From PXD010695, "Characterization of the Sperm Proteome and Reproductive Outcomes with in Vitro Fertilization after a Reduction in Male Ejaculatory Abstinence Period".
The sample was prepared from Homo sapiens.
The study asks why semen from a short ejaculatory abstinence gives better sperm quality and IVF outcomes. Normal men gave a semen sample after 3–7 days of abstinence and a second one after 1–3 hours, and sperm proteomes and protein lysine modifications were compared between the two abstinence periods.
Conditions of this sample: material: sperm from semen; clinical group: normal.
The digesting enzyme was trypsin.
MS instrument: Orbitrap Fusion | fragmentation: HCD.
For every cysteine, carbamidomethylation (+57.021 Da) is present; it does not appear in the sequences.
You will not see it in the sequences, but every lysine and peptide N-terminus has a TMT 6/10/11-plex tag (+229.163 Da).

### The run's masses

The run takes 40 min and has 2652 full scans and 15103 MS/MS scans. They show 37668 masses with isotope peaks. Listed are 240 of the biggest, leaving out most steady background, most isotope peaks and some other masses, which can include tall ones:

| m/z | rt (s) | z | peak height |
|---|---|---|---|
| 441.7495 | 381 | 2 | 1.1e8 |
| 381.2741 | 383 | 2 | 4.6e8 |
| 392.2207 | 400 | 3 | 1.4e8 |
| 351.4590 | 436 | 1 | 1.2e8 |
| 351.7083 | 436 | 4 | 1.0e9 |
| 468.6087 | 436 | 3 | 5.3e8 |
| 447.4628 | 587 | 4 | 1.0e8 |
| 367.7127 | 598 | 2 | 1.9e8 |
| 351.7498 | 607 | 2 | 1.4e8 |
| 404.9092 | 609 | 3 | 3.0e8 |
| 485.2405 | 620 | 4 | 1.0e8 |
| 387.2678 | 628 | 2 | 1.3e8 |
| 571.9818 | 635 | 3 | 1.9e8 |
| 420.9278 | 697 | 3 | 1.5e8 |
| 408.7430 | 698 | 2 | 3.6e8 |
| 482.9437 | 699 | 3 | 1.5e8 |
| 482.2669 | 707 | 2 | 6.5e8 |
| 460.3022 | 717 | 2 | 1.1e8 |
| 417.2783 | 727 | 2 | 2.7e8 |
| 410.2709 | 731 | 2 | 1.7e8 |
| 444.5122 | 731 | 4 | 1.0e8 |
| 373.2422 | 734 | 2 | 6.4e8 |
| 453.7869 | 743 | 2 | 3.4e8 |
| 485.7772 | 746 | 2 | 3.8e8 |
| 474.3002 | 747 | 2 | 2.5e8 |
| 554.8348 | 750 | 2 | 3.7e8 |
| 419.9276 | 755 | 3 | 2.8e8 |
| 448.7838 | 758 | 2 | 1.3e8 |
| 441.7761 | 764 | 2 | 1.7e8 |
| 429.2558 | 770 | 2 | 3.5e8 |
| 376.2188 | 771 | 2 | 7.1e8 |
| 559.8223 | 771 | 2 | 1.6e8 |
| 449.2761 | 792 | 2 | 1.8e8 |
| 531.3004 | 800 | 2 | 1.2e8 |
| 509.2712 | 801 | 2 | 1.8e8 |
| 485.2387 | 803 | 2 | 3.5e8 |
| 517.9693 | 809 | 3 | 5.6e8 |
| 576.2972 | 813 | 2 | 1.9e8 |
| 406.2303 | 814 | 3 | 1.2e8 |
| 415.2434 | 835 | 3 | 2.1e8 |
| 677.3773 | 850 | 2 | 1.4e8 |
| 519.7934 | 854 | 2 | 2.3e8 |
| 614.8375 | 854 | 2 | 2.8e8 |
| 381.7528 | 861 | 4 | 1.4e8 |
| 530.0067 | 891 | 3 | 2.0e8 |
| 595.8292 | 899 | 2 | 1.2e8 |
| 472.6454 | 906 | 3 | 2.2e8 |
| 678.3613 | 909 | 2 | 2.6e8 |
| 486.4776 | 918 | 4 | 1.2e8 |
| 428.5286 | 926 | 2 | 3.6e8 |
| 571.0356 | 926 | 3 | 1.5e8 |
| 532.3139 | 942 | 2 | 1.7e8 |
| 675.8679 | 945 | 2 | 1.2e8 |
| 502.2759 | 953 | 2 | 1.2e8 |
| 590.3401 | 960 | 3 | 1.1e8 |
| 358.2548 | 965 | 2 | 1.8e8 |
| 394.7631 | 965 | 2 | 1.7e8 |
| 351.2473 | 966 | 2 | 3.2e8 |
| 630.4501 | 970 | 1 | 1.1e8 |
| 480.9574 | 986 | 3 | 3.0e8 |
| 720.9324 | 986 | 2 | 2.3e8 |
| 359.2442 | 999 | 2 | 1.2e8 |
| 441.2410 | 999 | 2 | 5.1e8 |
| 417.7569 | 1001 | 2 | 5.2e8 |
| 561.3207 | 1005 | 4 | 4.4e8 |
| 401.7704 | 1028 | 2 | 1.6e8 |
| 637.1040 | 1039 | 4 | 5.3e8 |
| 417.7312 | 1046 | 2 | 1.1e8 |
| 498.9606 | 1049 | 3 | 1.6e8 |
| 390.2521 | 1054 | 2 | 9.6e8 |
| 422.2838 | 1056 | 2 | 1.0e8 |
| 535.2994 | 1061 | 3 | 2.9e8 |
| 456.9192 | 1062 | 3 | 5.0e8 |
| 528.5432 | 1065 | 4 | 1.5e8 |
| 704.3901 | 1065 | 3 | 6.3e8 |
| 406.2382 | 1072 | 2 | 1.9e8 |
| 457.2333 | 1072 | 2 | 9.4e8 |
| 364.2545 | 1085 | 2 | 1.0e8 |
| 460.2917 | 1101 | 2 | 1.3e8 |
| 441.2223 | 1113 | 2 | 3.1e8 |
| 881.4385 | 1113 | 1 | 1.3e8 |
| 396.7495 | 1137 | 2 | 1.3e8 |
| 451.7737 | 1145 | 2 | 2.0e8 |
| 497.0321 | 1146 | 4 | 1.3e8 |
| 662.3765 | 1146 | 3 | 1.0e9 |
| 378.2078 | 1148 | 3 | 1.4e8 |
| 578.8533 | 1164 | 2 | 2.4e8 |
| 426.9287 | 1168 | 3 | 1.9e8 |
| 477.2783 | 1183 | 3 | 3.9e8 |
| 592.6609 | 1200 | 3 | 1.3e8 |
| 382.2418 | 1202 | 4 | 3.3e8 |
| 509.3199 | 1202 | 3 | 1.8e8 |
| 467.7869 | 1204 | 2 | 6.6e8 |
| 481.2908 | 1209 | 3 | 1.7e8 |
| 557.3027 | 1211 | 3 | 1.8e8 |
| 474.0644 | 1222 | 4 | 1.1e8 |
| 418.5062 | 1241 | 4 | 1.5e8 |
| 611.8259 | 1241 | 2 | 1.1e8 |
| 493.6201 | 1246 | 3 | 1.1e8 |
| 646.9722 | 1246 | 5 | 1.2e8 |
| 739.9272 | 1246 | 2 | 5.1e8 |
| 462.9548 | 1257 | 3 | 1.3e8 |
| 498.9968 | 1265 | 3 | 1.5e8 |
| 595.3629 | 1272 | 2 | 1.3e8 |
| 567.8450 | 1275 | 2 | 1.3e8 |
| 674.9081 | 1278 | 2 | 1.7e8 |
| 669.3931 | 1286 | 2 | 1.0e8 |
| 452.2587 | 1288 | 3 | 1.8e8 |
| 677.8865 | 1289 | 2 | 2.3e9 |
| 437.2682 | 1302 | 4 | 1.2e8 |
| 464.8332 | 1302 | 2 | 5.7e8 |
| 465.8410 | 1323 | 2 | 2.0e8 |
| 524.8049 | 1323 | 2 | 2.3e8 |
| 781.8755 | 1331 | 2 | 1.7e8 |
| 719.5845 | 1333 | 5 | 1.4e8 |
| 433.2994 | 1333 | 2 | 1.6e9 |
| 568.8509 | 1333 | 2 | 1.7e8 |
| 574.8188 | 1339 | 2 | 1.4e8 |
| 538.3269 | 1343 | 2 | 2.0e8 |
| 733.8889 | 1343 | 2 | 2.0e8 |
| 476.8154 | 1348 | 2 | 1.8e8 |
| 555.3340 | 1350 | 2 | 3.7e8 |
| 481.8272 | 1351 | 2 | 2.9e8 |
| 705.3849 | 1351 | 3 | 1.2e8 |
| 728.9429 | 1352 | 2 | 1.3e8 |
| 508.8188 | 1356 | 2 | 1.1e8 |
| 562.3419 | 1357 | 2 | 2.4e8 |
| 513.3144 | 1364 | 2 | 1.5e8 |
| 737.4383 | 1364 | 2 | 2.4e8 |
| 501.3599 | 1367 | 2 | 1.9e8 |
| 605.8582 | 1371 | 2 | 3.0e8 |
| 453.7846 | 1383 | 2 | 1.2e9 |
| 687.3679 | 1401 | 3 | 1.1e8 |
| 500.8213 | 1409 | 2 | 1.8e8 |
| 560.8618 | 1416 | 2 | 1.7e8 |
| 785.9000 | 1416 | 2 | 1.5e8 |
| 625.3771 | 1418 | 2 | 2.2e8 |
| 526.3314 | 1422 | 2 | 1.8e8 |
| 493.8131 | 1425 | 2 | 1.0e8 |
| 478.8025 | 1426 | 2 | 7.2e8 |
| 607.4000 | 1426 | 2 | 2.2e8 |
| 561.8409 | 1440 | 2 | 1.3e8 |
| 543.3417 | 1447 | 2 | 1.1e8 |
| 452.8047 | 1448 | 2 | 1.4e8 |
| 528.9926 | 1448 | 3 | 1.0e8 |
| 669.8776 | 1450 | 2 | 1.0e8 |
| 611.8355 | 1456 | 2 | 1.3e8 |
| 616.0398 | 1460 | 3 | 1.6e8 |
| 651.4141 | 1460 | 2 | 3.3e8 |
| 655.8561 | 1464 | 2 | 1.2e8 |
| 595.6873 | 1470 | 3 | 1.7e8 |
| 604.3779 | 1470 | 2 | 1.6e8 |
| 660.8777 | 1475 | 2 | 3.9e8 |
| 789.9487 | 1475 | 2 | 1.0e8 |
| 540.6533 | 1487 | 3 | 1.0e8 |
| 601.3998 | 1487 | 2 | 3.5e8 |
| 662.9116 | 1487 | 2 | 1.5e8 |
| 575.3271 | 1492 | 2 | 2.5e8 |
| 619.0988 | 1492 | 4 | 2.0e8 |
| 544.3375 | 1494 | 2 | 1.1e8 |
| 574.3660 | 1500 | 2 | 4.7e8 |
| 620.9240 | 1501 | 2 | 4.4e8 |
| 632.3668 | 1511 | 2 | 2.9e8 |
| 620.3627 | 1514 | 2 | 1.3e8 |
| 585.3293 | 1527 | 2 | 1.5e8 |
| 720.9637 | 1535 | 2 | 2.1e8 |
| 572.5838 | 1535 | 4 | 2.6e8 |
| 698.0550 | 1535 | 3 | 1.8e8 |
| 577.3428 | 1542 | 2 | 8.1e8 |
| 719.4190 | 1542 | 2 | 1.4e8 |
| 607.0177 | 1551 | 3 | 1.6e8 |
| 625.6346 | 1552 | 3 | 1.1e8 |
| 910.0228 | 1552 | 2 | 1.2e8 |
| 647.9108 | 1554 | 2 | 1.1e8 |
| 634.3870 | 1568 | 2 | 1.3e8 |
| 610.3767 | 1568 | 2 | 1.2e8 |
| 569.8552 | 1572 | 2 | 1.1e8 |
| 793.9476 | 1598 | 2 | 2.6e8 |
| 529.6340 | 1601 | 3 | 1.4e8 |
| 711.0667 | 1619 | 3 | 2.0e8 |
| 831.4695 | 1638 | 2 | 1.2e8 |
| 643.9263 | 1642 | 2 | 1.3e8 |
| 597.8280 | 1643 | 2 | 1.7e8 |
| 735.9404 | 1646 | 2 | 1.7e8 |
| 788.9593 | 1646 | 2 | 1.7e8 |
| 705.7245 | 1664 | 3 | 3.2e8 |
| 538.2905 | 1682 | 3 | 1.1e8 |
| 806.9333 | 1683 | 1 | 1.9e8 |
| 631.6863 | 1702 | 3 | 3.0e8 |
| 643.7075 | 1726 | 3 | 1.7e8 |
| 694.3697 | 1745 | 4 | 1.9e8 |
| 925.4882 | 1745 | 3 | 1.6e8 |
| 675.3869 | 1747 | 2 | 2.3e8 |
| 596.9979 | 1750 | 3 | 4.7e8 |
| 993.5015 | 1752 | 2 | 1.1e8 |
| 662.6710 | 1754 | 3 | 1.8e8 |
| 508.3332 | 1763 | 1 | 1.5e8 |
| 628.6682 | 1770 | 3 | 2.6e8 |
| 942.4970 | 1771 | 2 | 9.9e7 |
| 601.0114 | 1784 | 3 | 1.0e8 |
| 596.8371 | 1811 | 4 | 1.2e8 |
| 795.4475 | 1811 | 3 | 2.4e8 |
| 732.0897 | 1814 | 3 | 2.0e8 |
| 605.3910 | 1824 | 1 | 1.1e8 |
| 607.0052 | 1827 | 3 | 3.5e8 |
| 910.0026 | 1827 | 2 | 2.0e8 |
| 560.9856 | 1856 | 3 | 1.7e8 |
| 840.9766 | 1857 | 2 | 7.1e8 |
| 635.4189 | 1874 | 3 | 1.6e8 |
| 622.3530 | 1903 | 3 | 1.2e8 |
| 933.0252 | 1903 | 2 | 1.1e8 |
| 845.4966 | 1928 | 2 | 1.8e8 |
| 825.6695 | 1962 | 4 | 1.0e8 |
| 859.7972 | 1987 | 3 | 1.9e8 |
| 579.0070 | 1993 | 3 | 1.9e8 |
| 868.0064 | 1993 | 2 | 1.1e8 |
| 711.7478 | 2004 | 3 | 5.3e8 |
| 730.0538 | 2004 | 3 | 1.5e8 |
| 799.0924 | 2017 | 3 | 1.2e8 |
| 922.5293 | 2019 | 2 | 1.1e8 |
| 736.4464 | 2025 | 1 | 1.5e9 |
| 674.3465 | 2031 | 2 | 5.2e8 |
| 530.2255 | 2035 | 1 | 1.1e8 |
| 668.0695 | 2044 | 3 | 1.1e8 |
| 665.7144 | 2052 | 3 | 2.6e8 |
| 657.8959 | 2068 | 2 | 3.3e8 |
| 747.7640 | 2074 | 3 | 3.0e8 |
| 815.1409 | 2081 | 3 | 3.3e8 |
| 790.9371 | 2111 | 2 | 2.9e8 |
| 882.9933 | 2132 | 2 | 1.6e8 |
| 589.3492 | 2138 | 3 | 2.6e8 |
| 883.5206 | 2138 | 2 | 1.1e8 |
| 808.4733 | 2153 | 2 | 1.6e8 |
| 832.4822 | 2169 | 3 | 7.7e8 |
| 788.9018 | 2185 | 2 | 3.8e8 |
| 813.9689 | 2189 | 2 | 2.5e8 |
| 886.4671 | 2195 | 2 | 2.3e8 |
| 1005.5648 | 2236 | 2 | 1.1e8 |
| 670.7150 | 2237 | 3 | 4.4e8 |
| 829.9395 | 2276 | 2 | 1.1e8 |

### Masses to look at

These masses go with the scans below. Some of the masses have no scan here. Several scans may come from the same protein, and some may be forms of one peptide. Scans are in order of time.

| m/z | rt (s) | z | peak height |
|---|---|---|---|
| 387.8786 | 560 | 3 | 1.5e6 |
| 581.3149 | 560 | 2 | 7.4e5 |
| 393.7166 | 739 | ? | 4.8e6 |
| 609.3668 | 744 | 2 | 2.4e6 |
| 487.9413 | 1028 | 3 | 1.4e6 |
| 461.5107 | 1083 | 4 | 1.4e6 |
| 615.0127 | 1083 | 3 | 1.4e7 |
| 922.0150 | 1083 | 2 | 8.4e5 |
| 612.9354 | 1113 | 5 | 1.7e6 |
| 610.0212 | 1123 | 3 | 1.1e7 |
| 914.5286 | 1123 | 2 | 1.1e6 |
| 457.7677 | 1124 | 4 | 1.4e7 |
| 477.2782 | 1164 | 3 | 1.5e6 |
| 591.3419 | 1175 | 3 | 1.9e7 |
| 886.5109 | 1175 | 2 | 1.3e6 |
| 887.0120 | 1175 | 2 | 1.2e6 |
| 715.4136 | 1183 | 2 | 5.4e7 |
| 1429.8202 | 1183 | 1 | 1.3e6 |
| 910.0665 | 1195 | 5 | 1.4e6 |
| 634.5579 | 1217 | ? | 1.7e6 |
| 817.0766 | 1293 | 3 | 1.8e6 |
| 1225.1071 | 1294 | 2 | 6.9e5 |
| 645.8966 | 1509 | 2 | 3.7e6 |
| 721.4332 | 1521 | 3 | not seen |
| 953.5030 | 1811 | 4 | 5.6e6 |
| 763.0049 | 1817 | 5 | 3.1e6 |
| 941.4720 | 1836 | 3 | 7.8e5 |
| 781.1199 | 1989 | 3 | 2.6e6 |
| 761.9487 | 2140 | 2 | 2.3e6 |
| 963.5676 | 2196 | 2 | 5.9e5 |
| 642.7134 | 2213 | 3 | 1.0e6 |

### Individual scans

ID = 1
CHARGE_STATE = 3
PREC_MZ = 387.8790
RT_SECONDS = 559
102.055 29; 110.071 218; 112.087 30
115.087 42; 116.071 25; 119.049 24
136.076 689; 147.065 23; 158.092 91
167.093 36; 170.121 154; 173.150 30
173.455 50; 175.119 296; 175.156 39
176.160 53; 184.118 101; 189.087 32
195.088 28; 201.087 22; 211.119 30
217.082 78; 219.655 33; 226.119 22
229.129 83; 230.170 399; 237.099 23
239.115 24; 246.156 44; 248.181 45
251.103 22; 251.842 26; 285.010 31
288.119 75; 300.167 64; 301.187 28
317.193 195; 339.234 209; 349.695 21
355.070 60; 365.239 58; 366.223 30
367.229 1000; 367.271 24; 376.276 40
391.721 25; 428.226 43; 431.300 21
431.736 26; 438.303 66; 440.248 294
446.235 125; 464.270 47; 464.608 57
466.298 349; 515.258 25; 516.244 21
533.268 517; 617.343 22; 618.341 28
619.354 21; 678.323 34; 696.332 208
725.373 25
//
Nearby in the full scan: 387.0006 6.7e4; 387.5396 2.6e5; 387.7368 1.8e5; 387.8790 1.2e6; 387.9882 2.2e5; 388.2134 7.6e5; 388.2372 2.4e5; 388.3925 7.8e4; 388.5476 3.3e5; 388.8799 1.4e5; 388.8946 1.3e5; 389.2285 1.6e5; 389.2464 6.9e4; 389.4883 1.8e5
Matched peaks: {"175.119": "y1 +R", "246.156": "y2 +A", "317.193": "y3 +A", "446.235": "y4 +E", "533.268": "y5 +S", "696.332": "y6 +Y", "367.229": "b1 +H", "184.118": "b1 2+", "466.298": "b2 +V", "158.092": "y1-NH3", "229.129": "y2-NH3", "300.167": "y3-NH3", "428.226": "y4-H2O", "515.258": "y5-H2O", "516.244": "y5-NH3", "678.323": "y6-H2O", "349.695": "b4-H2O 2+", "339.234": "a1", "438.303": "a2", "189.087": "internal-SE-CO", "201.087": "internal-EA", "217.082": "internal-SE", "251.103": "internal-YS", "288.119": "internal-SEA", "102.055": "imm. E", "110.071": "imm. H", "112.087": "imm. R-NH3", "136.076": "imm. Y", "230.170": "intact tag"}
Top candidate: HVYSEAAR (0.99)
From: N-acetylgalactosamine kinase (GALK2, Q01415)

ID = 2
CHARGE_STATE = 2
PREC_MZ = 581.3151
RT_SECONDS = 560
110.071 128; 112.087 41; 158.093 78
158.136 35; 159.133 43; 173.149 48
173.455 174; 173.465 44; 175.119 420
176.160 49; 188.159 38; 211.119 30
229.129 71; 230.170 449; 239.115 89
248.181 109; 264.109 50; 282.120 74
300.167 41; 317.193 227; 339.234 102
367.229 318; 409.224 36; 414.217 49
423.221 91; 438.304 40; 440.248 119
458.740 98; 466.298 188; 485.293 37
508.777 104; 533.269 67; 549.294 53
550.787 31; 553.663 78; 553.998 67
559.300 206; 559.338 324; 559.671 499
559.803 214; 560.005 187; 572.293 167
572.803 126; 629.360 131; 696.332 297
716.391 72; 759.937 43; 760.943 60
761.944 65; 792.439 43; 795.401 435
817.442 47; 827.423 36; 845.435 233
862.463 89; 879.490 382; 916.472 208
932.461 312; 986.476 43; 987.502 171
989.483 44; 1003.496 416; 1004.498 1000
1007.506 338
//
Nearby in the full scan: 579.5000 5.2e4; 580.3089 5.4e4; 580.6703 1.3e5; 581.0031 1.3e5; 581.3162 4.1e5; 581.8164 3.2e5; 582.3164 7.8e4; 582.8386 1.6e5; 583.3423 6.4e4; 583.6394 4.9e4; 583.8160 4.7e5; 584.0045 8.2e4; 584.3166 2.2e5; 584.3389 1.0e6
Same neutral mass as scan 1, at another charge and at about the same time. The peaks in common include that scan's b1, b2, y1, y3, y5 and y6.
Matched peaks: {"175.119": "y1 +R", "317.193": "y3 +AA", "533.269": "y5 +SE", "696.332": "y6 +Y", "795.401": "y7 +V", "367.229": "b1 +H", "466.298": "b2 +V", "629.360": "b3 +Y", "716.391": "b4 +S", "845.435": "b5 +E", "423.221": "b5 2+", "916.472": "b6 +A", "458.740": "b6 2+", "987.502": "b7 +A", "158.093": "y1-NH3", "229.129": "y2-NH3", "300.167": "y3-NH3", "827.423": "b5-H2O", "414.217": "b5-H2O 2+", "339.234": "a1", "438.304": "a2", "817.442": "a5", "572.803": "precursor-NH3 2+", "110.071": "imm. H", "112.087": "imm. R-NH3", "230.170": "intact tag"}
Top candidate: HVYSEAAR (0.99)
From: N-acetylgalactosamine kinase (GALK2, Q01415)

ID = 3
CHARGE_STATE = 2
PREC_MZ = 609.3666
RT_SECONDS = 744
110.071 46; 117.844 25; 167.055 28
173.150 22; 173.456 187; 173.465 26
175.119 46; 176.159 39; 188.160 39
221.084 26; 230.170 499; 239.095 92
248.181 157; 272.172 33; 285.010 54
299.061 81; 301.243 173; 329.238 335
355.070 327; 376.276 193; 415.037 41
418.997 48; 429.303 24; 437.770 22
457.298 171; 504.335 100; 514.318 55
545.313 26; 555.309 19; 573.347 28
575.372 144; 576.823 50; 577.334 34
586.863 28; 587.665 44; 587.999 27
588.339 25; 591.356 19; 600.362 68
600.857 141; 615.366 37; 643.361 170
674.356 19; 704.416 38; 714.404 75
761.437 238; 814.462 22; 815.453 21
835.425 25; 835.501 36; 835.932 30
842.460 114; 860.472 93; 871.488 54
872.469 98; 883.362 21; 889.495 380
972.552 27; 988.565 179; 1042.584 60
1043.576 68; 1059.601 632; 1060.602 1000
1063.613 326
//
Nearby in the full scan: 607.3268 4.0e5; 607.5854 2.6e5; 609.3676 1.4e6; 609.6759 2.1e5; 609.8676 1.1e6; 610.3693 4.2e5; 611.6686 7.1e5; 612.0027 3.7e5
Matched peaks: {"376.276": "y1 +K", "504.335": "y2 +Q", "575.372": "y3 +A", "704.416": "y4 +E", "761.437": "y5 +G", "889.495": "y6 +Q", "329.238": "b1 +V", "457.298": "b2 +Q", "514.318": "b3 +G", "643.361": "b4 +E", "714.404": "b5 +A", "842.460": "b6 +Q", "871.488": "y6-H2O", "872.469": "y6-NH3", "301.243": "a1", "429.303": "a2", "615.366": "a4", "814.462": "a6", "600.362": "precursor-H2O 2+", "600.857": "precursor-NH3 2+", "230.170": "intact tag"}
Top candidate: VQGEAQK (0.99)
From: IQ motif and SEC7 domain-containing protein 1 (IQSEC1, Q6DN90) (or a close relative)

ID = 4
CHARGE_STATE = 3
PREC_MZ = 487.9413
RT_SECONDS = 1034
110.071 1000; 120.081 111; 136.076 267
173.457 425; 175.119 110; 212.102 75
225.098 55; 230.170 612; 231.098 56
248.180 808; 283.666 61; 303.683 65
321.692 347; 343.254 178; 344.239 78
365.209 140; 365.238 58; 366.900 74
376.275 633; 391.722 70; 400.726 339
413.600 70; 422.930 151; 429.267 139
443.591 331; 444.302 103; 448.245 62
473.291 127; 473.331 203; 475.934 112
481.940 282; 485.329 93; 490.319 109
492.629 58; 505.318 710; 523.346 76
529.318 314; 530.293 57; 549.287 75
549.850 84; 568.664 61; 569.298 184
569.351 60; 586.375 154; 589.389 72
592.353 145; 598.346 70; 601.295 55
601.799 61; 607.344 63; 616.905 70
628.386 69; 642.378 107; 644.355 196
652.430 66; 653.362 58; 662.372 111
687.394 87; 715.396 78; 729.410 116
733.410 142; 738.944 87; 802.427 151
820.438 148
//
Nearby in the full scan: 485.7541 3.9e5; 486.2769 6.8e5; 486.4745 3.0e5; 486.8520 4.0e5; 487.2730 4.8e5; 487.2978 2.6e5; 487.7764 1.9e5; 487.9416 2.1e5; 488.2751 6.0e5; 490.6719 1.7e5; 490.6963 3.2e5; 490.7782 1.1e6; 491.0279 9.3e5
Matched peaks: {"376.275": "y1 +K", "505.318": "y2 +E", "642.378": "y3 +H", "321.692": "y3 2+", "729.410": "y4 +S", "365.209": "y4 2+", "400.726": "y5 2+ +A", "343.254": "b1 +L", "444.302": "b2 +T", "662.372": "b3 +W[Dioxidation]", "733.410": "b4 +A", "820.438": "b5 +S", "391.722": "y5-H2O 2+", "644.355": "b3-H2O", "715.396": "b4-H2O", "802.427": "b5-H2O", "481.940": "precursor-H2O 3+", "225.098": "internal-SH", "110.071": "imm. H", "230.170": "intact tag"}
Top candidate: LTW[Dioxidation]ASHEK (0.90)
From: Protein S100-A9 (S100A9, P06702)

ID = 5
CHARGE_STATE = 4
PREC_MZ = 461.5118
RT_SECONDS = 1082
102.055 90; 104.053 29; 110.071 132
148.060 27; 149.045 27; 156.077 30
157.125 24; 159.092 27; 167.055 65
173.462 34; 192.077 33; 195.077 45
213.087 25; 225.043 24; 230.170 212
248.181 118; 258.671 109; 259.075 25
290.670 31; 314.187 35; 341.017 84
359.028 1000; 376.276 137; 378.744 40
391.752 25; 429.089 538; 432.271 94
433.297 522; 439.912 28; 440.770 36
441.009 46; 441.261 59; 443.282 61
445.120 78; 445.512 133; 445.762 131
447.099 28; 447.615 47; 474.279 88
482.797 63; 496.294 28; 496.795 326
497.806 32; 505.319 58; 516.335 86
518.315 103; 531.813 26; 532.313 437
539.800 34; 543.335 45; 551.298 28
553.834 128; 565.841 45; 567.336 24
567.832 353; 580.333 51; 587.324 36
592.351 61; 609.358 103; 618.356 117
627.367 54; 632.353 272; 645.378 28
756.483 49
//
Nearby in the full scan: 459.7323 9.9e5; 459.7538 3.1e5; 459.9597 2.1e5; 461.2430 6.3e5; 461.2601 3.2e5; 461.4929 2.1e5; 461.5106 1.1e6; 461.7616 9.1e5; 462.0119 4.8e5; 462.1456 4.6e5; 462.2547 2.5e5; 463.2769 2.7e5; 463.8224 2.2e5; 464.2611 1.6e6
Matched peaks: {"376.276": "y1 +K", "433.297": "y2 +G", "580.333": "y3 +M[Oxidation]", "290.670": "y3 2+", "432.271": "b3 2+ +FEK", "496.795": "b4 2+ +E", "532.313": "b5 2+ +A", "567.832": "b6 2+ +A", "632.353": "b7 2+ +E", "516.335": "y3-CH4SO", "258.671": "y3-CH4SO 2+", "645.378": "y4-CH4SO", "445.512": "precursor-CH4SO 4+", "102.055": "imm. E", "104.053": "imm. M", "230.170": "intact tag", "445.762": "precursor-CH4SO 4+ M+1"}
Top candidate: FEKEAAEM[Oxidation]GK (0.99)
From: Elongation factor 1-alpha 1 (EEF1A1, P68104) (or a close relative)

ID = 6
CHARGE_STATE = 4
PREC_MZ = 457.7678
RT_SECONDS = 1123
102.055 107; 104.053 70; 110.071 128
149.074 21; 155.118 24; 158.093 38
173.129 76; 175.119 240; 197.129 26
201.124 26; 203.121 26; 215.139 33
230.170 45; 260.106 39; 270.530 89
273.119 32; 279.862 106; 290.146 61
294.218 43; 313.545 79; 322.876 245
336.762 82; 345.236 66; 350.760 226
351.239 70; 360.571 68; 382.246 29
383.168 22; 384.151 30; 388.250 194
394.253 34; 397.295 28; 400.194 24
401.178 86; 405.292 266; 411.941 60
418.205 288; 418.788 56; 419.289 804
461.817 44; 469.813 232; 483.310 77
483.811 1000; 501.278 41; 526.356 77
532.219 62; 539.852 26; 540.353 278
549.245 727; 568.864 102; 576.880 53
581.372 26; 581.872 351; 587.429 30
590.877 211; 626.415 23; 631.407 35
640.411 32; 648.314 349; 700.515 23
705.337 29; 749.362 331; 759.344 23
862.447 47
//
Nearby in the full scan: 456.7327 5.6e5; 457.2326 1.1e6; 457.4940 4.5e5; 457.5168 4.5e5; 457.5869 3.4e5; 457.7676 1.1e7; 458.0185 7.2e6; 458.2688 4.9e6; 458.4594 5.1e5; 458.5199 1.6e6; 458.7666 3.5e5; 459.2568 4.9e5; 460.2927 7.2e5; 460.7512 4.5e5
Matched peaks: {"175.119": "y1 +R", "290.146": "y2 +D", "418.205": "y3 +Q", "549.245": "y4 +M", "648.314": "y5 +V", "749.362": "y6 +T", "862.447": "y7 +L", "587.429": "b1 +K", "294.218": "b1 2+", "700.515": "b2 +L", "350.760": "b2 2+", "419.289": "b3 2+ +H", "279.862": "b3 3+", "483.811": "b4 2+ +E", "322.876": "b4 3+", "540.353": "b5 2+ +L", "360.571": "b5 3+", "590.877": "b6 2+ +T", "394.253": "b6 3+", "640.411": "b7 2+ +V", "158.093": "y1-NH3", "273.119": "y2-NH3", "400.194": "y3-H2O", "401.178": "y3-NH3", "532.219": "y4-NH3", "581.872": "b6-H2O 2+", "631.407": "b7-H2O 2+", "173.129": "internal-TV-CO", "197.129": "internal-LT-H2O", "201.124": "internal-TV", "215.139": "internal-LT", "260.106": "internal-MQ", "102.055": "imm. E", "104.053": "imm. M", "110.071": "imm. H", "230.170": "intact tag"}
Top candidate: KLHELTVMQDR (0.99)
From: Kinesin-1 heavy chain (KIF5B, P33176)

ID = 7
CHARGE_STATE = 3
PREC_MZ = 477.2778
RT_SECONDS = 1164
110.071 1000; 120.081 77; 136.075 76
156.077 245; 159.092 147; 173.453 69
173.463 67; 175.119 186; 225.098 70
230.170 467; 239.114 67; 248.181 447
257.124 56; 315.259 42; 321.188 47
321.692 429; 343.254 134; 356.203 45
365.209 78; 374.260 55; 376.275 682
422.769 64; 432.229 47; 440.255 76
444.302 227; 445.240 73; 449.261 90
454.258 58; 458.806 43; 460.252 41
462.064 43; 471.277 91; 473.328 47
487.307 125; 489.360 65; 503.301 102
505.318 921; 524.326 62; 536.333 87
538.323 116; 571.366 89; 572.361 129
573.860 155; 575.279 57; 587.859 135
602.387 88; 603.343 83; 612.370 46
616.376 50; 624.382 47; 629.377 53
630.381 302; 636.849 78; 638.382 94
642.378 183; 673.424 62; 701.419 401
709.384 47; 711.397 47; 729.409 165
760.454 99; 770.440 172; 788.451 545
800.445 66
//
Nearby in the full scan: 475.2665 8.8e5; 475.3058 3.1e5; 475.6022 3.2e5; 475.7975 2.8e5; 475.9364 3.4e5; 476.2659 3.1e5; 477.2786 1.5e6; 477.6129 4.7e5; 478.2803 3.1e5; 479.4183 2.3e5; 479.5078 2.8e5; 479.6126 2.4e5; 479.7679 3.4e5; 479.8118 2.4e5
Relative to scan 4, this peptide measures about 31.99 Da lighter. Recurring here: that scan's b1, b2, y1, y2, y3, y3 2+, y4 and y4 2+. Moved by the same mass: scan 4's b3 to 630.381, b4 to 701.419, b5 to 788.451.
Matched peaks: {"376.275": "y1 +K", "505.318": "y2 +E", "642.378": "y3 +H", "321.692": "y3 2+", "729.409": "y4 +S", "365.209": "y4 2+", "800.445": "y5 +A", "343.254": "b1 +L", "444.302": "b2 +T", "630.381": "b3 +W", "701.419": "b4 +A", "788.451": "b5 +S", "487.307": "y2-H2O", "711.397": "y4-H2O", "356.203": "y4-H2O 2+", "612.370": "b3-H2O", "770.440": "b5-H2O", "454.258": "b6-H2O 2+", "315.259": "a1", "602.387": "a3", "673.424": "a4", "760.454": "a5", "471.277": "precursor-H2O 3+", "225.098": "internal-SH", "110.071": "imm. H", "159.092": "imm. W", "230.170": "intact tag"}
Top candidate: LTWASHEK (0.99)
From: Protein S100-A9 (S100A9, P06702)

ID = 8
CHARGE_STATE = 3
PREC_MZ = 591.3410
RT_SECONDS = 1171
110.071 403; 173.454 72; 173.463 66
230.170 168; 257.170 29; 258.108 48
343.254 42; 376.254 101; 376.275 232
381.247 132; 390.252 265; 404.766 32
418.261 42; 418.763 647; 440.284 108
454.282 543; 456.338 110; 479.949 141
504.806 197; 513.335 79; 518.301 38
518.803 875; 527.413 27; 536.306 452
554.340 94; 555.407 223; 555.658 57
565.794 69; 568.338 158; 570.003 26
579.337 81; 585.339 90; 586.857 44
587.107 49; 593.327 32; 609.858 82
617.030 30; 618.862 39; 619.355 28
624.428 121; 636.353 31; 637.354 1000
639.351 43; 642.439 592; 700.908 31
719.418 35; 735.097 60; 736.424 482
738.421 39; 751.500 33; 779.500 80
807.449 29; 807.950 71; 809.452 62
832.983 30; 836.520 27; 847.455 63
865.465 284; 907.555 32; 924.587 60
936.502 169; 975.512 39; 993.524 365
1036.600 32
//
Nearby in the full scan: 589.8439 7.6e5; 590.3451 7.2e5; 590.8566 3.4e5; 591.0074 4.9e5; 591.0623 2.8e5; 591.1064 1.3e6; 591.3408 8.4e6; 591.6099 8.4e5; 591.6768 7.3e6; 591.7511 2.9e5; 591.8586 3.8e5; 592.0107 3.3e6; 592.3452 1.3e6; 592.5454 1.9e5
Matched peaks: {"376.275": "y1 +K", "536.306": "y2 +C", "637.354": "y3 +T", "736.424": "y4 +V", "865.465": "y5 +E", "936.502": "y6 +A", "993.524": "y7 +G", "565.794": "y8 2+ +H", "343.254": "b1 +L", "456.338": "b2 +L", "555.407": "b3 +V", "642.439": "b4 +S", "779.500": "b5 +H", "390.252": "b5 2+", "836.520": "b6 +G", "418.763": "b6 2+", "907.555": "b7 +A", "454.282": "b7 2+", "1036.600": "b8 +E", "518.803": "b8 2+", "568.338": "b9 2+ +V", "618.862": "b10 2+ +T", "847.455": "y5-H2O", "975.512": "y7-H2O", "624.428": "b4-H2O", "381.247": "b5-H2O 2+", "609.858": "b10-H2O 2+", "527.413": "a3", "751.500": "a5", "585.339": "precursor-H2O 3+", "258.108": "internal-GAE", "110.071": "imm. H", "230.170": "intact tag"}
Top candidate: LLVSHGAEVTCK (0.99)
From: Serine/threonine-protein phosphatase 6 regulatory ankyrin repeat subunit A (ANKRD28, O15084)

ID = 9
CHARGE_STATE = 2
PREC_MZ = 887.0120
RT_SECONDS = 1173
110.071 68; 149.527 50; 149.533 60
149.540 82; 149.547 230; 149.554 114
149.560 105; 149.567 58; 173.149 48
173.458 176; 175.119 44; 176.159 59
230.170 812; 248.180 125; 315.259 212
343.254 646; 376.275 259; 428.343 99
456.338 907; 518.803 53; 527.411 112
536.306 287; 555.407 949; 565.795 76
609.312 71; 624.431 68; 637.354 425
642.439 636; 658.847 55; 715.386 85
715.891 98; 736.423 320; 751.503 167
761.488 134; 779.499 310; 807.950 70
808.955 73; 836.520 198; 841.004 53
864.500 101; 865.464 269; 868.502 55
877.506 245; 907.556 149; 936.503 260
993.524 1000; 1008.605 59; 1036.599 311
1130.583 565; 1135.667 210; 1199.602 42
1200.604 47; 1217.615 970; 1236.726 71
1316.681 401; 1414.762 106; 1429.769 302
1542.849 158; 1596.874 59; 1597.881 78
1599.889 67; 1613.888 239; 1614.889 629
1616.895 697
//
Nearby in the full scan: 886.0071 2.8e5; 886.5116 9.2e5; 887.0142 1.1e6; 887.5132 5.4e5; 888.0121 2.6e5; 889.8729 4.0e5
Matched peaks: {"376.275": "y1 +K", "536.306": "y2 +C", "637.354": "y3 +T", "736.423": "y4 +V", "865.464": "y5 +E", "936.503": "y6 +A", "993.524": "y7 +G", "1130.583": "y8 +H", "565.795": "y8 2+", "1217.615": "y9 +S", "609.312": "y9 2+", "1316.681": "y10 +V", "658.847": "y10 2+", "1429.769": "y11 +L", "715.386": "y11 2+", "343.254": "b1 +L", "456.338": "b2 +L", "555.407": "b3 +V", "642.439": "b4 +S", "779.499": "b5 +H", "836.520": "b6 +G", "907.556": "b7 +A", "1036.599": "b8 +E", "518.803": "b8 2+", "1135.667": "b9 +V", "1236.726": "b10 +T", "1199.602": "y9-H2O", "624.431": "b4-H2O", "761.488": "b5-H2O", "315.259": "a1", "428.343": "a2", "527.411": "a3", "751.503": "a5", "1008.605": "a8", "877.506": "precursor-H2O 2+", "110.071": "imm. H", "230.170": "intact tag", "715.891": "y11 2+ M+1", "1200.604": "y9-H2O M+1"}
Top candidate: LLVSHGAEVTCK picked at isotope +1 (0.99)
From: Serine/threonine-protein phosphatase 6 regulatory ankyrin repeat subunit A (ANKRD28, O15084)

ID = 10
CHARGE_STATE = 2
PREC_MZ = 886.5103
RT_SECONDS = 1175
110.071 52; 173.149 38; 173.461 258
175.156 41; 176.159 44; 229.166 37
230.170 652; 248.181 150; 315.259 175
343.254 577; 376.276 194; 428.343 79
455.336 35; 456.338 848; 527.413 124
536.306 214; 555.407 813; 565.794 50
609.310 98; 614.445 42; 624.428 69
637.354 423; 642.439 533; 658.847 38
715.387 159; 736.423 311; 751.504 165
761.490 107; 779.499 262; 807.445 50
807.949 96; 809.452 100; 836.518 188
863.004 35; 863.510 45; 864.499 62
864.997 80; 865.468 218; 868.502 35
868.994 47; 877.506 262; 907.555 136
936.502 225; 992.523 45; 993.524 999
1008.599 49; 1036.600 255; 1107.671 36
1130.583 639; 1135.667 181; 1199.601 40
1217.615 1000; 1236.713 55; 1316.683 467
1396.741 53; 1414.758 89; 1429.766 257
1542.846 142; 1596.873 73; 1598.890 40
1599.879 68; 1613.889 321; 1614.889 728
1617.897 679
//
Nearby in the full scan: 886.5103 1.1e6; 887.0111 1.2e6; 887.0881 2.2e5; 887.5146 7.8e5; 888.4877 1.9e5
Same neutral mass as scan 8, at another charge and at about the same time. Recurring here: that scan's y1, y2, y3, y4, y5, y6, y7 and y8 2+.
Matched peaks: {"376.276": "y1 +K", "536.306": "y2 +C", "637.354": "y3 +T", "736.423": "y4 +V", "865.468": "y5 +E", "936.502": "y6 +A", "993.524": "y7 +G", "1130.583": "y8 +H", "565.794": "y8 2+", "1217.615": "y9 +S", "609.310": "y9 2+", "1316.683": "y10 +V", "658.847": "y10 2+", "1429.766": "y11 +L", "715.387": "y11 2+", "343.254": "b1 +L", "456.338": "b2 +L", "555.407": "b3 +V", "642.439": "b4 +S", "779.499": "b5 +H", "836.518": "b6 +G", "907.555": "b7 +A", "1036.600": "b8 +E", "1135.667": "b9 +V", "1236.713": "b10 +T", "1396.741": "b11 +C", "1199.601": "y9-H2O", "624.428": "b4-H2O", "761.490": "b5-H2O", "315.259": "a1", "428.343": "a2", "527.413": "a3", "614.445": "a4", "751.504": "a5", "1008.599": "a8", "1107.671": "a9", "877.506": "precursor-H2O 2+", "110.071": "imm. H", "230.170": "intact tag"}
Top candidate: LLVSHGAEVTCK (0.99)
From: Serine/threonine-protein phosphatase 6 regulatory ankyrin repeat subunit A (ANKRD28, O15084)

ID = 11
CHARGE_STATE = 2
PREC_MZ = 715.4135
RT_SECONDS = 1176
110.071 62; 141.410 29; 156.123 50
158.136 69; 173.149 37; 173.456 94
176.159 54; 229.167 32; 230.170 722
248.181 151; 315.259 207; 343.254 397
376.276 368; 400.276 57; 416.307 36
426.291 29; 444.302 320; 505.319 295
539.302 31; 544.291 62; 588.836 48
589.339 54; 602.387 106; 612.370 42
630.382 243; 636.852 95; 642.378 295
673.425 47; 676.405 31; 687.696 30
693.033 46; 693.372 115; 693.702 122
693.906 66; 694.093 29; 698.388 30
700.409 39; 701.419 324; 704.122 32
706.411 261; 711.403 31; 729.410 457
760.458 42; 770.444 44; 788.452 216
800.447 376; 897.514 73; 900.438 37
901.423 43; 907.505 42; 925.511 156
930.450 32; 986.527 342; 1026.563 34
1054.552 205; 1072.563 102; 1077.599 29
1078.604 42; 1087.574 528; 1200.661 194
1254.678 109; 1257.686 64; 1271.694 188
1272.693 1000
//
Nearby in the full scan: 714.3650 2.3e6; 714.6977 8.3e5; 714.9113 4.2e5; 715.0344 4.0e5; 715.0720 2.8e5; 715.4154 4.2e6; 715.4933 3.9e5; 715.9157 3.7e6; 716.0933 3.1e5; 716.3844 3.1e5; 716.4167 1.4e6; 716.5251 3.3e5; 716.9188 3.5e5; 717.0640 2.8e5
The same neutral mass as scan 7, in a different charge state and at about the same time. The peaks in common include scan 7's b3, b4, b5, y1, y2, y3, y4 and y5.
Matched peaks: {"376.276": "y1 +K", "505.319": "y2 +E", "642.378": "y3 +H", "729.410": "y4 +S", "800.447": "y5 +A", "986.527": "y6 +W", "1087.574": "y7 +T", "544.291": "y7 2+", "343.254": "b1 +L", "444.302": "b2 +T", "630.382": "b3 +W", "701.419": "b4 +A", "788.452": "b5 +S", "925.511": "b6 +H", "1054.552": "b7 +E", "711.403": "y4-H2O", "426.291": "b2-H2O", "612.370": "b3-H2O", "770.444": "b5-H2O", "907.505": "b6-H2O", "315.259": "a1", "416.307": "a2", "602.387": "a3", "673.425": "a4", "760.458": "a5", "897.514": "a6", "1026.563": "a7", "706.411": "precursor-H2O 2+", "110.071": "imm. H", "230.170": "intact tag"}
Top candidate: LTWASHEK (0.99)
From: Protein S100-A9 (S100A9, P06702)

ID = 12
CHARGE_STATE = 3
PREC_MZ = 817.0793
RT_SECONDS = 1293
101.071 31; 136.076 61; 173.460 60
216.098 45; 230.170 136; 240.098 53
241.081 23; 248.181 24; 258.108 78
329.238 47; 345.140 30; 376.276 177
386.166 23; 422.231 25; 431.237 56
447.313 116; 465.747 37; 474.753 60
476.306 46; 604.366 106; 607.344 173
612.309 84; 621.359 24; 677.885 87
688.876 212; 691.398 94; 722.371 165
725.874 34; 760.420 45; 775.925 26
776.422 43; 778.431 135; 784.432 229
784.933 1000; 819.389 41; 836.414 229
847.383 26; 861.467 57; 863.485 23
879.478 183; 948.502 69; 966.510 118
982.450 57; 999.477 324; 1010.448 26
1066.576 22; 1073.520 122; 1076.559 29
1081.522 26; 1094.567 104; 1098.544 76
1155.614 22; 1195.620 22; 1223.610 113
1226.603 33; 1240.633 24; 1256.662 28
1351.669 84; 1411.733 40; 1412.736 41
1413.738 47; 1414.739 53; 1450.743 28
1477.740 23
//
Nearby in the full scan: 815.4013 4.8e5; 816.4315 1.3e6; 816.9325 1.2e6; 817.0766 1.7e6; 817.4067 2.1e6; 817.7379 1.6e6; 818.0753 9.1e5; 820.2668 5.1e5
Matched peaks: {"376.276": "y1 +K", "447.313": "y2 +A", "607.344": "y3 +C", "722.371": "y4 +D", "836.414": "y5 +N", "999.477": "y6 +Y", "1098.544": "y7 +V", "1226.603": "y8 +Q", "329.238": "b1 +V", "476.306": "b2 +F", "604.366": "b3 +Q", "691.398": "b4 +S", "778.431": "b5 +S", "879.478": "b6 +T", "966.510": "b7 +S", "1094.567": "b8 +Q", "1223.610": "b9 +E", "1351.669": "b10 +Q", "1450.743": "b11 +V", "819.389": "y5-NH3", "982.450": "y6-NH3", "1081.522": "y7-NH3", "760.420": "b5-H2O", "861.467": "b6-H2O", "948.502": "b7-H2O", "1076.559": "b8-H2O", "1066.576": "a8", "1195.620": "a9", "216.098": "internal-QS", "240.098": "internal-QE-H2O", "258.108": "internal-QE", "345.140": "internal-SQE", "386.166": "internal-QEQ", "101.071": "imm. Q", "136.076": "imm. Y", "230.170": "intact tag"}
Top candidate: VFQSSTSQEQVYNDCAK (0.90)
From: Kinesin-1 heavy chain (KIF5B, P33176)

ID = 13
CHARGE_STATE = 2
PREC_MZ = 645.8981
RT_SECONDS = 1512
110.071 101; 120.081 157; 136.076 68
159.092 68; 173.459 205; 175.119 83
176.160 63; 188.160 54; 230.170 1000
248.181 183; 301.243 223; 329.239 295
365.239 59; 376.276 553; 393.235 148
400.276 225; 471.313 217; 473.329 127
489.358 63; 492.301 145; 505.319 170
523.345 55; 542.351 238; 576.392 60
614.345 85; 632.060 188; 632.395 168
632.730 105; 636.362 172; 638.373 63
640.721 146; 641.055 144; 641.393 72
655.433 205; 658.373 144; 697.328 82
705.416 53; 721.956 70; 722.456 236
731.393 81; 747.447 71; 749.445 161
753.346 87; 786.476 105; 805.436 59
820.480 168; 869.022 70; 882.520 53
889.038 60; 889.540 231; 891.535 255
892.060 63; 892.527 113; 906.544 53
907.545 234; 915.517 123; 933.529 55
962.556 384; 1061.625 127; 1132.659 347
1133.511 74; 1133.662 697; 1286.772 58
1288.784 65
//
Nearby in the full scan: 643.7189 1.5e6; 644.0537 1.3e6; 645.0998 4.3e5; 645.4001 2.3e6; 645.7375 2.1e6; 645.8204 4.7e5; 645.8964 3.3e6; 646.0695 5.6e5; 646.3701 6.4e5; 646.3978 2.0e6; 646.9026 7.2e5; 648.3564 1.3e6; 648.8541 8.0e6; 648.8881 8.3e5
Matched peaks: {"376.276": "y1 +K", "505.319": "y2 +E", "636.362": "y3 +M", "749.445": "y4 +L", "820.480": "y5 +A", "962.556": "y7 +AA", "329.239": "b1 +V", "400.276": "b2 +A", "471.313": "b3 +A", "542.351": "b4 +A", "655.433": "b5 +L", "786.476": "b6 +M", "915.517": "b7 +E", "301.243": "a1", "230.170": "intact tag"}
Top candidate: VAAALMEK (0.99)
From: Disco-interacting protein 2 homolog A (DIP2A, Q14689)

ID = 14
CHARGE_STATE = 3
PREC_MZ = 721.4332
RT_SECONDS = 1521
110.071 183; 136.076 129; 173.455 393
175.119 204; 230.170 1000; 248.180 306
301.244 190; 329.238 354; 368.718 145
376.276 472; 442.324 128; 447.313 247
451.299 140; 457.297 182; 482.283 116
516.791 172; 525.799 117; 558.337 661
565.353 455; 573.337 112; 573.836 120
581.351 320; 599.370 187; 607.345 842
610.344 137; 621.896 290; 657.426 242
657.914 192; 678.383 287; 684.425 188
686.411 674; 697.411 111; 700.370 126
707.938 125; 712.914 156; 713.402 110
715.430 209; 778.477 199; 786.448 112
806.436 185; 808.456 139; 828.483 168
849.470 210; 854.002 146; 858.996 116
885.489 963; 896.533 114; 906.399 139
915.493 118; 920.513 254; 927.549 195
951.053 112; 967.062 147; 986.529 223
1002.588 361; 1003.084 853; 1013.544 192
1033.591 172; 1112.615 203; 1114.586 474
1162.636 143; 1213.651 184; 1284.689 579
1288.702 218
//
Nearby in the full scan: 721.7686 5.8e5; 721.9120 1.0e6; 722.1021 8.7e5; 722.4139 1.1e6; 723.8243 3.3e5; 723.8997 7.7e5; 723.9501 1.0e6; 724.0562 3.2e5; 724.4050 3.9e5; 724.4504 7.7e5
Matched peaks: {"376.276": "y1 +K", "447.313": "y2 +A", "607.345": "y3 +C", "849.470": "y5 +EI", "920.513": "y6 +A", "1033.591": "y7 +L", "1162.636": "y8 +E", "457.297": "b2 +NL", "451.299": "b4 2+ +SK", "565.353": "b6 2+ +VE", "621.896": "b7 2+ +L", "778.477": "b10 2+ +AEI", "715.430": "precursor-H2O 3+", "230.170": "intact tag"}
Top candidate: NLSKVELAEICAK (0.99)
From: N-acetylgalactosamine kinase (GALK2, Q01415)
Likely also present: VQAELDQVVGR, charge 2, m/z 721.91; its peaks: y1 175.119, y5 558.337, y7 786.448, b6 885.489, y8 915.493, y9 986.529, b7 1013.544, b8 1112.615, y10 1114.586

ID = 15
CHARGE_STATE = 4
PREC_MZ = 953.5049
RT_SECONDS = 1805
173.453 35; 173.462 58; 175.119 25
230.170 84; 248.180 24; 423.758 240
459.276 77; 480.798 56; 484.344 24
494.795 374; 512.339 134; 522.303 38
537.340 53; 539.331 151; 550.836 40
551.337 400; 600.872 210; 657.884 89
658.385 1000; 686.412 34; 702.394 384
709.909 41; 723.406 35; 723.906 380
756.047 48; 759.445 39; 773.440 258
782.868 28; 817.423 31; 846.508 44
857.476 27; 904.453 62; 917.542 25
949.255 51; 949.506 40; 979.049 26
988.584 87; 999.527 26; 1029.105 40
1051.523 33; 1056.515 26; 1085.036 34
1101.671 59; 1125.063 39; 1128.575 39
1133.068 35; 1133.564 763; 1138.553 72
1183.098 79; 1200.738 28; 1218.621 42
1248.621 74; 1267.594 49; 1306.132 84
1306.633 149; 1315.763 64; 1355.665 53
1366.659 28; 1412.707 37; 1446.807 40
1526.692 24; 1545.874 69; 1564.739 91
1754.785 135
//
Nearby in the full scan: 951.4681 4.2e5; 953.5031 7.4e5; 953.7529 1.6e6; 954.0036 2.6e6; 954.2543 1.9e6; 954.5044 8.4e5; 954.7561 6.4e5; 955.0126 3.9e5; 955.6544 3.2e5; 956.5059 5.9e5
Matched peaks: {"175.119": "y1 +R", "539.331": "y5", "702.394": "y6 +Y", "817.423": "y7 +D", "904.453": "y8 +S", "1051.523": "y9 +F", "1138.553": "y10 +S", "1267.594": "y11 +E", "1366.659": "y12 +V", "1526.692": "y13 +C", "1754.785": "y15 +PM", "1085.036": "y17 2+ +GK", "1133.564": "y18 2+ +P", "756.047": "y18 3+", "1183.098": "y19 2+ +V", "1248.621": "y20 2+ +M", "1306.132": "y21 2+ +D", "1355.665": "y22 2+ +V", "846.508": "b4", "423.758": "b4 2+", "917.542": "b5 +A", "459.276": "b5 2+", "988.584": "b6 +A", "494.795": "b6 2+", "1101.671": "b7 +I", "551.337": "b7 2+", "1200.738": "b8 +V", "600.872": "b8 2+", "1315.763": "b9 +D", "658.385": "b9 2+", "1446.807": "b10 +M", "723.906": "b10 2+", "1545.874": "b11 +V", "773.440": "b11 2+", "1029.105": "b14 2+ +PGK", "686.412": "b14 3+", "522.303": "y5-NH3", "512.339": "internal-PGK", "230.170": "intact tag", "1306.633": "y21 2+ M+1"}
Top candidate: KSGDAAIVDMVPGKPMCVESFSDYPPLGR (0.99)
From: Elongation factor 1-alpha 1 (EEF1A1, P68104) (or a close relative)

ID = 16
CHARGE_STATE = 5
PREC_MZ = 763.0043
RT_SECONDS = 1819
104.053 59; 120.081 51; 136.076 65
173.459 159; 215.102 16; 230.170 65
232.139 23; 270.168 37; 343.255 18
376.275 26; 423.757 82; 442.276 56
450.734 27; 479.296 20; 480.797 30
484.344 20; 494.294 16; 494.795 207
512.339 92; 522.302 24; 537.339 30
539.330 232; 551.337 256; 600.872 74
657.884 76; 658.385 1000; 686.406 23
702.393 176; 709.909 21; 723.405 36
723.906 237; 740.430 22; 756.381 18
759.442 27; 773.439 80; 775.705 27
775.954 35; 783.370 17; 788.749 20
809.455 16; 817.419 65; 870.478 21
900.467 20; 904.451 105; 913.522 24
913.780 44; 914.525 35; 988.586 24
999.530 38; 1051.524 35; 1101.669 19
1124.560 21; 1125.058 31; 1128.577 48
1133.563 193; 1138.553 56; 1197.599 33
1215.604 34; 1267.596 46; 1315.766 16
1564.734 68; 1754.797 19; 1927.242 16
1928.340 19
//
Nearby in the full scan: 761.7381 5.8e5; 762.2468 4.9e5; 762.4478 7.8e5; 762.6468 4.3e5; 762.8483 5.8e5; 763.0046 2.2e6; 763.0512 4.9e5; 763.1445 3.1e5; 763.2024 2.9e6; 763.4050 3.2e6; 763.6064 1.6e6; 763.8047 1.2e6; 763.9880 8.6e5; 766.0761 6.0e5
Same neutral mass as scan 15, at another charge and at about the same time. Recurring here: scan 15's y6, y7, y8, y9, y10, y11, y15 and y18 2+.
Matched peaks: {"232.139": "y2 +GR", "442.276": "y4 +PL", "539.330": "y5 +P", "270.168": "y5 2+", "702.393": "y6 +Y", "817.419": "y7 +D", "904.451": "y8 +S", "1051.524": "y9 +F", "1138.553": "y10 +S", "1267.596": "y11 +E", "1754.797": "y15", "1133.563": "y18 2+ +PGK", "423.757": "b4 2+", "988.586": "b6 +AA", "494.795": "b6 2+", "1101.669": "b7 +I", "551.337": "b7 2+", "600.872": "b8 2+ +V", "1315.766": "b9 +D", "658.385": "b9 2+", "723.906": "b10 2+ +M", "773.439": "b11 2+ +V", "686.406": "b14 3+ +PGK", "522.302": "y5-NH3", "1124.560": "y18-H2O 2+", "1125.058": "y18-NH3 2+", "215.102": "internal-VD", "512.339": "internal-PGK", "740.430": "internal-PGKPM", "900.467": "internal-PGKPMC", "104.053": "imm. M", "120.081": "imm. F", "136.076": "imm. Y", "230.170": "intact tag"}
Top candidate: KSGDAAIVDMVPGKPMCVESFSDYPPLGR (0.99)
From: Elongation factor 1-alpha 1 (EEF1A1, P68104) (or a close relative)

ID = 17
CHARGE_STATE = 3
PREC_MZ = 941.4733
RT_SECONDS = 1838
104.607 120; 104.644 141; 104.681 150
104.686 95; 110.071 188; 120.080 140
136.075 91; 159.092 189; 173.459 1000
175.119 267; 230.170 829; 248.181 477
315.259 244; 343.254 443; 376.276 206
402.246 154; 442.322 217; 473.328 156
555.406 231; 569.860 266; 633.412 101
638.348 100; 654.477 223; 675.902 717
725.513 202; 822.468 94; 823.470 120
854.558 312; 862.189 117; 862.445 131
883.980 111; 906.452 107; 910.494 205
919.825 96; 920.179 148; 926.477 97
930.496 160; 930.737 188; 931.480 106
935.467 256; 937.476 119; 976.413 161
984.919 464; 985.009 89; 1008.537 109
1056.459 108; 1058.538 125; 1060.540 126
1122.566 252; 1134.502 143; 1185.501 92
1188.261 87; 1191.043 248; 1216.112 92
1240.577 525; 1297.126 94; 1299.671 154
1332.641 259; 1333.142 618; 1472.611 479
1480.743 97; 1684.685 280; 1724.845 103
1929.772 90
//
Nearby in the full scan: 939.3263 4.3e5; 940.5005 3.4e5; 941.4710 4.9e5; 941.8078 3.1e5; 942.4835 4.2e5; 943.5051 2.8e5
Matched peaks: {"175.119": "y1 +R", "1056.459": "y8", "1185.501": "y9 +E", "1472.611": "y12 +ASE", "1684.685": "y14 +PD", "984.919": "y16 2+ +QR", "1134.502": "y19 2+ +VAE", "1191.043": "y20 2+ +L", "1240.577": "y21 2+ +V", "343.254": "b1 +I", "442.322": "b2 +V", "555.406": "b3 +L", "654.477": "b4 +V", "725.513": "b5 +A", "854.558": "b6 +E", "569.860": "b8 2+ +QR", "675.902": "b10 2+ +PD", "883.980": "b14 2+", "985.009": "b16 2+ +DS", "1058.538": "b17 2+ +F", "1122.566": "b18 2+ +Q", "976.413": "y16-NH3 2+", "315.259": "a1", "935.467": "precursor-H2O 3+", "120.080": "imm. F", "159.092": "imm. W", "230.170": "intact tag"}
Top candidate: IVLVAEQRPDASEEDSFQWMSR (0.99)
From: Disco-interacting protein 2 homolog A (DIP2A, Q14689)

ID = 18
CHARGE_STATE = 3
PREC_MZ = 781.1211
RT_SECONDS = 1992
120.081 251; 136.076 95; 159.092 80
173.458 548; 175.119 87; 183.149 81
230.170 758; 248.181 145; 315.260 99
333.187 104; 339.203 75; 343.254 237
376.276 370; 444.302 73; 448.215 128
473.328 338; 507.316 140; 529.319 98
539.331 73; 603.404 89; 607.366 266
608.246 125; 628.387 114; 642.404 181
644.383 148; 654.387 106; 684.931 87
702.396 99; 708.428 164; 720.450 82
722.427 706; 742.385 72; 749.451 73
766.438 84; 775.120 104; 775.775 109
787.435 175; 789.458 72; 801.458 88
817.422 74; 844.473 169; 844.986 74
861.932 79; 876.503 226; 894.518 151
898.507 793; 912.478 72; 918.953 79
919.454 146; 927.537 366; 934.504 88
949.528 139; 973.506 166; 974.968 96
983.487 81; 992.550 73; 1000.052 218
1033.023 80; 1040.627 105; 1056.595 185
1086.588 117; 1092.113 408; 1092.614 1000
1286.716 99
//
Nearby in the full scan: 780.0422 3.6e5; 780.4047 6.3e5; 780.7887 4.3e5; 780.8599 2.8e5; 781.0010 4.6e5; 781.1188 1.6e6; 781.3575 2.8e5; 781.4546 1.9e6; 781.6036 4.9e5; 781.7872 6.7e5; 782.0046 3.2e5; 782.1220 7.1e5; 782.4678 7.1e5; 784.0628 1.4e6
Matched peaks: {"376.276": "y1 +K", "507.316": "y2 +M", "654.387": "y3 +F", "801.458": "y4 +F", "898.507": "y5 +P", "628.387": "y6 2+ +K", "684.931": "y7 2+ +L", "749.451": "y8 2+ +E", "949.528": "y12 2+", "1000.052": "y13 2+ +T", "343.254": "b1 +L", "444.302": "b2 +T", "644.383": "b4 +AE", "973.506": "b7 +AEE", "1086.588": "b8 +L", "722.427": "b9 2+ +K", "315.260": "a1", "775.120": "precursor-H2O 3+", "120.081": "imm. F", "230.170": "intact tag"}
Top candidate: LTAEAEELKPFFMK (0.99)
From: Sterol O-acyltransferase 1 (SOAT1, P35610)

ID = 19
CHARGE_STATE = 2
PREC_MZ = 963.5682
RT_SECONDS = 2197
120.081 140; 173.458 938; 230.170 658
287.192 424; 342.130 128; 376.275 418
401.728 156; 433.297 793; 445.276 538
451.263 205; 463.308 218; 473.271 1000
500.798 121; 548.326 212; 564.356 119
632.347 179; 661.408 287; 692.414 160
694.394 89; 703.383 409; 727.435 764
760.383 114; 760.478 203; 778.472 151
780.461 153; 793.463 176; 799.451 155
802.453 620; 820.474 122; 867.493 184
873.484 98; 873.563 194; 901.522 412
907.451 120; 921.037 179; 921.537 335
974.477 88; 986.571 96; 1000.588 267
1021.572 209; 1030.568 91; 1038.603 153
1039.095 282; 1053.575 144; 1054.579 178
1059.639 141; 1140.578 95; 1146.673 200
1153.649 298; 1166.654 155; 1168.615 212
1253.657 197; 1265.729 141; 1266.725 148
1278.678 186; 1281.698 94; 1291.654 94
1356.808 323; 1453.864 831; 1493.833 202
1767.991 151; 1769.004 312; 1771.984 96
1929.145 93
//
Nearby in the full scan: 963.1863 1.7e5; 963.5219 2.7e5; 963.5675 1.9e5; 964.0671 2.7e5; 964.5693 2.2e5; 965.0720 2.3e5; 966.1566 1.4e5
Matched peaks: {"376.275": "y1 +K", "433.297": "y2 +G", "548.326": "y3 +D", "661.408": "y4 +I", "760.478": "y5 +V", "873.563": "y6 +L", "1059.639": "y7 +W", "1146.673": "y8 +S", "1356.808": "y10 +PL", "1453.864": "y11 +P", "727.435": "y11 2+", "820.474": "y12 2+ +W", "287.192": "b1 +G", "473.271": "b2 +W", "780.461": "b5 +PPL", "867.493": "b6 +S", "1053.575": "b7 +W", "1166.654": "b8 +L", "1265.729": "b9 +V", "1493.833": "b11 +ID", "445.276": "a2", "694.394": "internal-PPLSWL", "230.170": "intact tag", "1054.579": "b7 M+1", "1266.725": "b9 M+1"}
Top candidate: GWPPLSWLVIDGK (0.99)
From: Disco-interacting protein 2 homolog A (DIP2A, Q14689)

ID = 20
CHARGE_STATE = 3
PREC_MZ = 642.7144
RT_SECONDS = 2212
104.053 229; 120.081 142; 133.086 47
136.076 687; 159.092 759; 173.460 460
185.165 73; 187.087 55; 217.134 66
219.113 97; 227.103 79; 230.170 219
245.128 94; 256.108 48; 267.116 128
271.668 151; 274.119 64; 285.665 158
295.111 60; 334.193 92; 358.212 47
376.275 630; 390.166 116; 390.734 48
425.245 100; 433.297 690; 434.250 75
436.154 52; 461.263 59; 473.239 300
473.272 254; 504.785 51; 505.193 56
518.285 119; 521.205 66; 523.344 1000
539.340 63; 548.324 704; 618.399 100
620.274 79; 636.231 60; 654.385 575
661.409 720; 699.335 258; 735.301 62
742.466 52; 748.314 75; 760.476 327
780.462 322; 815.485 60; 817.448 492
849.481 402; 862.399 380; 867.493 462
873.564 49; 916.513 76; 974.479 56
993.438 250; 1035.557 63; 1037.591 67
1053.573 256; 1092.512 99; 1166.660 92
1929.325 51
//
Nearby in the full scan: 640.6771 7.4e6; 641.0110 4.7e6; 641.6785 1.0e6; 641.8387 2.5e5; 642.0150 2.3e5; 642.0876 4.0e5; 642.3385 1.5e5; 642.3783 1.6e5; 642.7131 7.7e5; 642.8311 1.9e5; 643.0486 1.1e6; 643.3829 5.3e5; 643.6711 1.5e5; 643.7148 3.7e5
Same neutral mass as scan 19, in a different charge state and at about the same time. Shared peaks include scan 19's b7, b8, y1, y2, y3, y4, y5 and y6.
Matched peaks: {"376.275": "y1 +K", "433.297": "y2 +G", "548.324": "y3 +D", "661.409": "y4 +I", "760.476": "y5 +V", "873.564": "y6 +L", "473.272": "b2 +GW", "780.462": "b5 +PPL", "867.493": "b6 +S", "1053.573": "b7 +W", "1166.660": "b8 +L", "742.466": "y5-H2O", "849.481": "b6-H2O", "1035.557": "b7-H2O", "256.108": "internal-SW-H2O", "274.119": "internal-SW", "159.092": "imm. W", "230.170": "intact tag"}
Top candidate: GWPPLSWLVIDGK (0.99)
From: Disco-interacting protein 2 homolog A (DIP2A, Q14689)

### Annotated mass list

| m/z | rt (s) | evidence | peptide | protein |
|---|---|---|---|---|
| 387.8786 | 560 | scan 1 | HVYSEAAR | GALK2 |
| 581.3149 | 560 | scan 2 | HVYSEAAR | GALK2 |
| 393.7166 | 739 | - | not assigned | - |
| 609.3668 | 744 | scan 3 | VQGEAQK | IQSEC1 (or a close relative) |
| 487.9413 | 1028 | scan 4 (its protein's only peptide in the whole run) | LTW[Dioxidation]ASHEK | S100A9 (rests on one peptide) |
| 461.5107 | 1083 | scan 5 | FEKEAAEM[Oxidation]GK | EEF1A1 (or a close relative) |
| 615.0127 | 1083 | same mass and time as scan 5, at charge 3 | FEKEAAEM[Oxidation]GK | EEF1A1 (or a close relative) |
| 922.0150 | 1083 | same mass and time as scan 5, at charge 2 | FEKEAAEM[Oxidation]GK | EEF1A1 (or a close relative) |
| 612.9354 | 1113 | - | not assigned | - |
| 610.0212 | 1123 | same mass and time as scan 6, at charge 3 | KLHELTVMQDR | KIF5B |
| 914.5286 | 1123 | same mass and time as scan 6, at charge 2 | KLHELTVMQDR | KIF5B |
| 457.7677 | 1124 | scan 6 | KLHELTVMQDR | KIF5B |
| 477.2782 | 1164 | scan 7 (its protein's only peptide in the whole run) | LTWASHEK | S100A9 (rests on one peptide) |
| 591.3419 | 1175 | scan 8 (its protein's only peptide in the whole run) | LLVSHGAEVTCK | ANKRD28 (rests on one peptide) |
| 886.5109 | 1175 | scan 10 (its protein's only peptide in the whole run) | LLVSHGAEVTCK | ANKRD28 (rests on one peptide) |
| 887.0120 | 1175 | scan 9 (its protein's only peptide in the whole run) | LLVSHGAEVTCK picked at isotope +1 | ANKRD28 (rests on one peptide) |
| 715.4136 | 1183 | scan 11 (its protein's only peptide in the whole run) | LTWASHEK | S100A9 (rests on one peptide) |
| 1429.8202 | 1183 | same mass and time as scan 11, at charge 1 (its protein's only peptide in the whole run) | LTWASHEK | S100A9 (rests on one peptide) |
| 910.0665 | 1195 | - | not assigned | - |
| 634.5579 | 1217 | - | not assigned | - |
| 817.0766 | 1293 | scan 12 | VFQSSTSQEQVYNDCAK | KIF5B |
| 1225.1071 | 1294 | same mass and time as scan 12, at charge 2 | VFQSSTSQEQVYNDCAK | KIF5B |
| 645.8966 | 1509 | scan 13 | VAAALMEK | DIP2A |
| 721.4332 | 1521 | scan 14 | NLSKVELAEICAK | GALK2 |
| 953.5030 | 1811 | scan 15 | KSGDAAIVDMVPGKPMCVESFSDYPPLGR | EEF1A1 (or a close relative) |
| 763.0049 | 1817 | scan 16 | KSGDAAIVDMVPGKPMCVESFSDYPPLGR | EEF1A1 (or a close relative) |
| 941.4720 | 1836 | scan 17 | IVLVAEQRPDASEEDSFQWMSR | DIP2A |
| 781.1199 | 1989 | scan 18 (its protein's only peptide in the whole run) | LTAEAEELKPFFMK | SOAT1 (rests on one peptide) |
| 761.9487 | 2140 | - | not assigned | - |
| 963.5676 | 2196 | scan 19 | GWPPLSWLVIDGK | DIP2A |
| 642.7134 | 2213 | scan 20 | GWPPLSWLVIDGK | DIP2A |

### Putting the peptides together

- Scans 1, 2 and 14: 2 peptides of N-acetylgalactosamine kinase (GALK2, Q01415). These scans cover residues 165-177 and 334-341 of its 458 residues.
- Scans 5, 15 and 16: 2 peptides of Elongation factor 1-alpha 1 (EEF1A1, P68104). These scans cover residues 42-51 and 395-423 of its 462 residues. Each could also come from a close relative.
- Scans 6 and 12: 2 peptides of Kinesin-1 heavy chain (KIF5B, P33176). These scans cover residues 51-67 and 764-774 of its 963 residues.
- Scans 13, 17, 19 and 20: 3 peptides of Disco-interacting protein 2 homolog A (DIP2A, Q14689). These scans cover residues 477-489, 855-876 and 1029-1036 of its 1571 residues.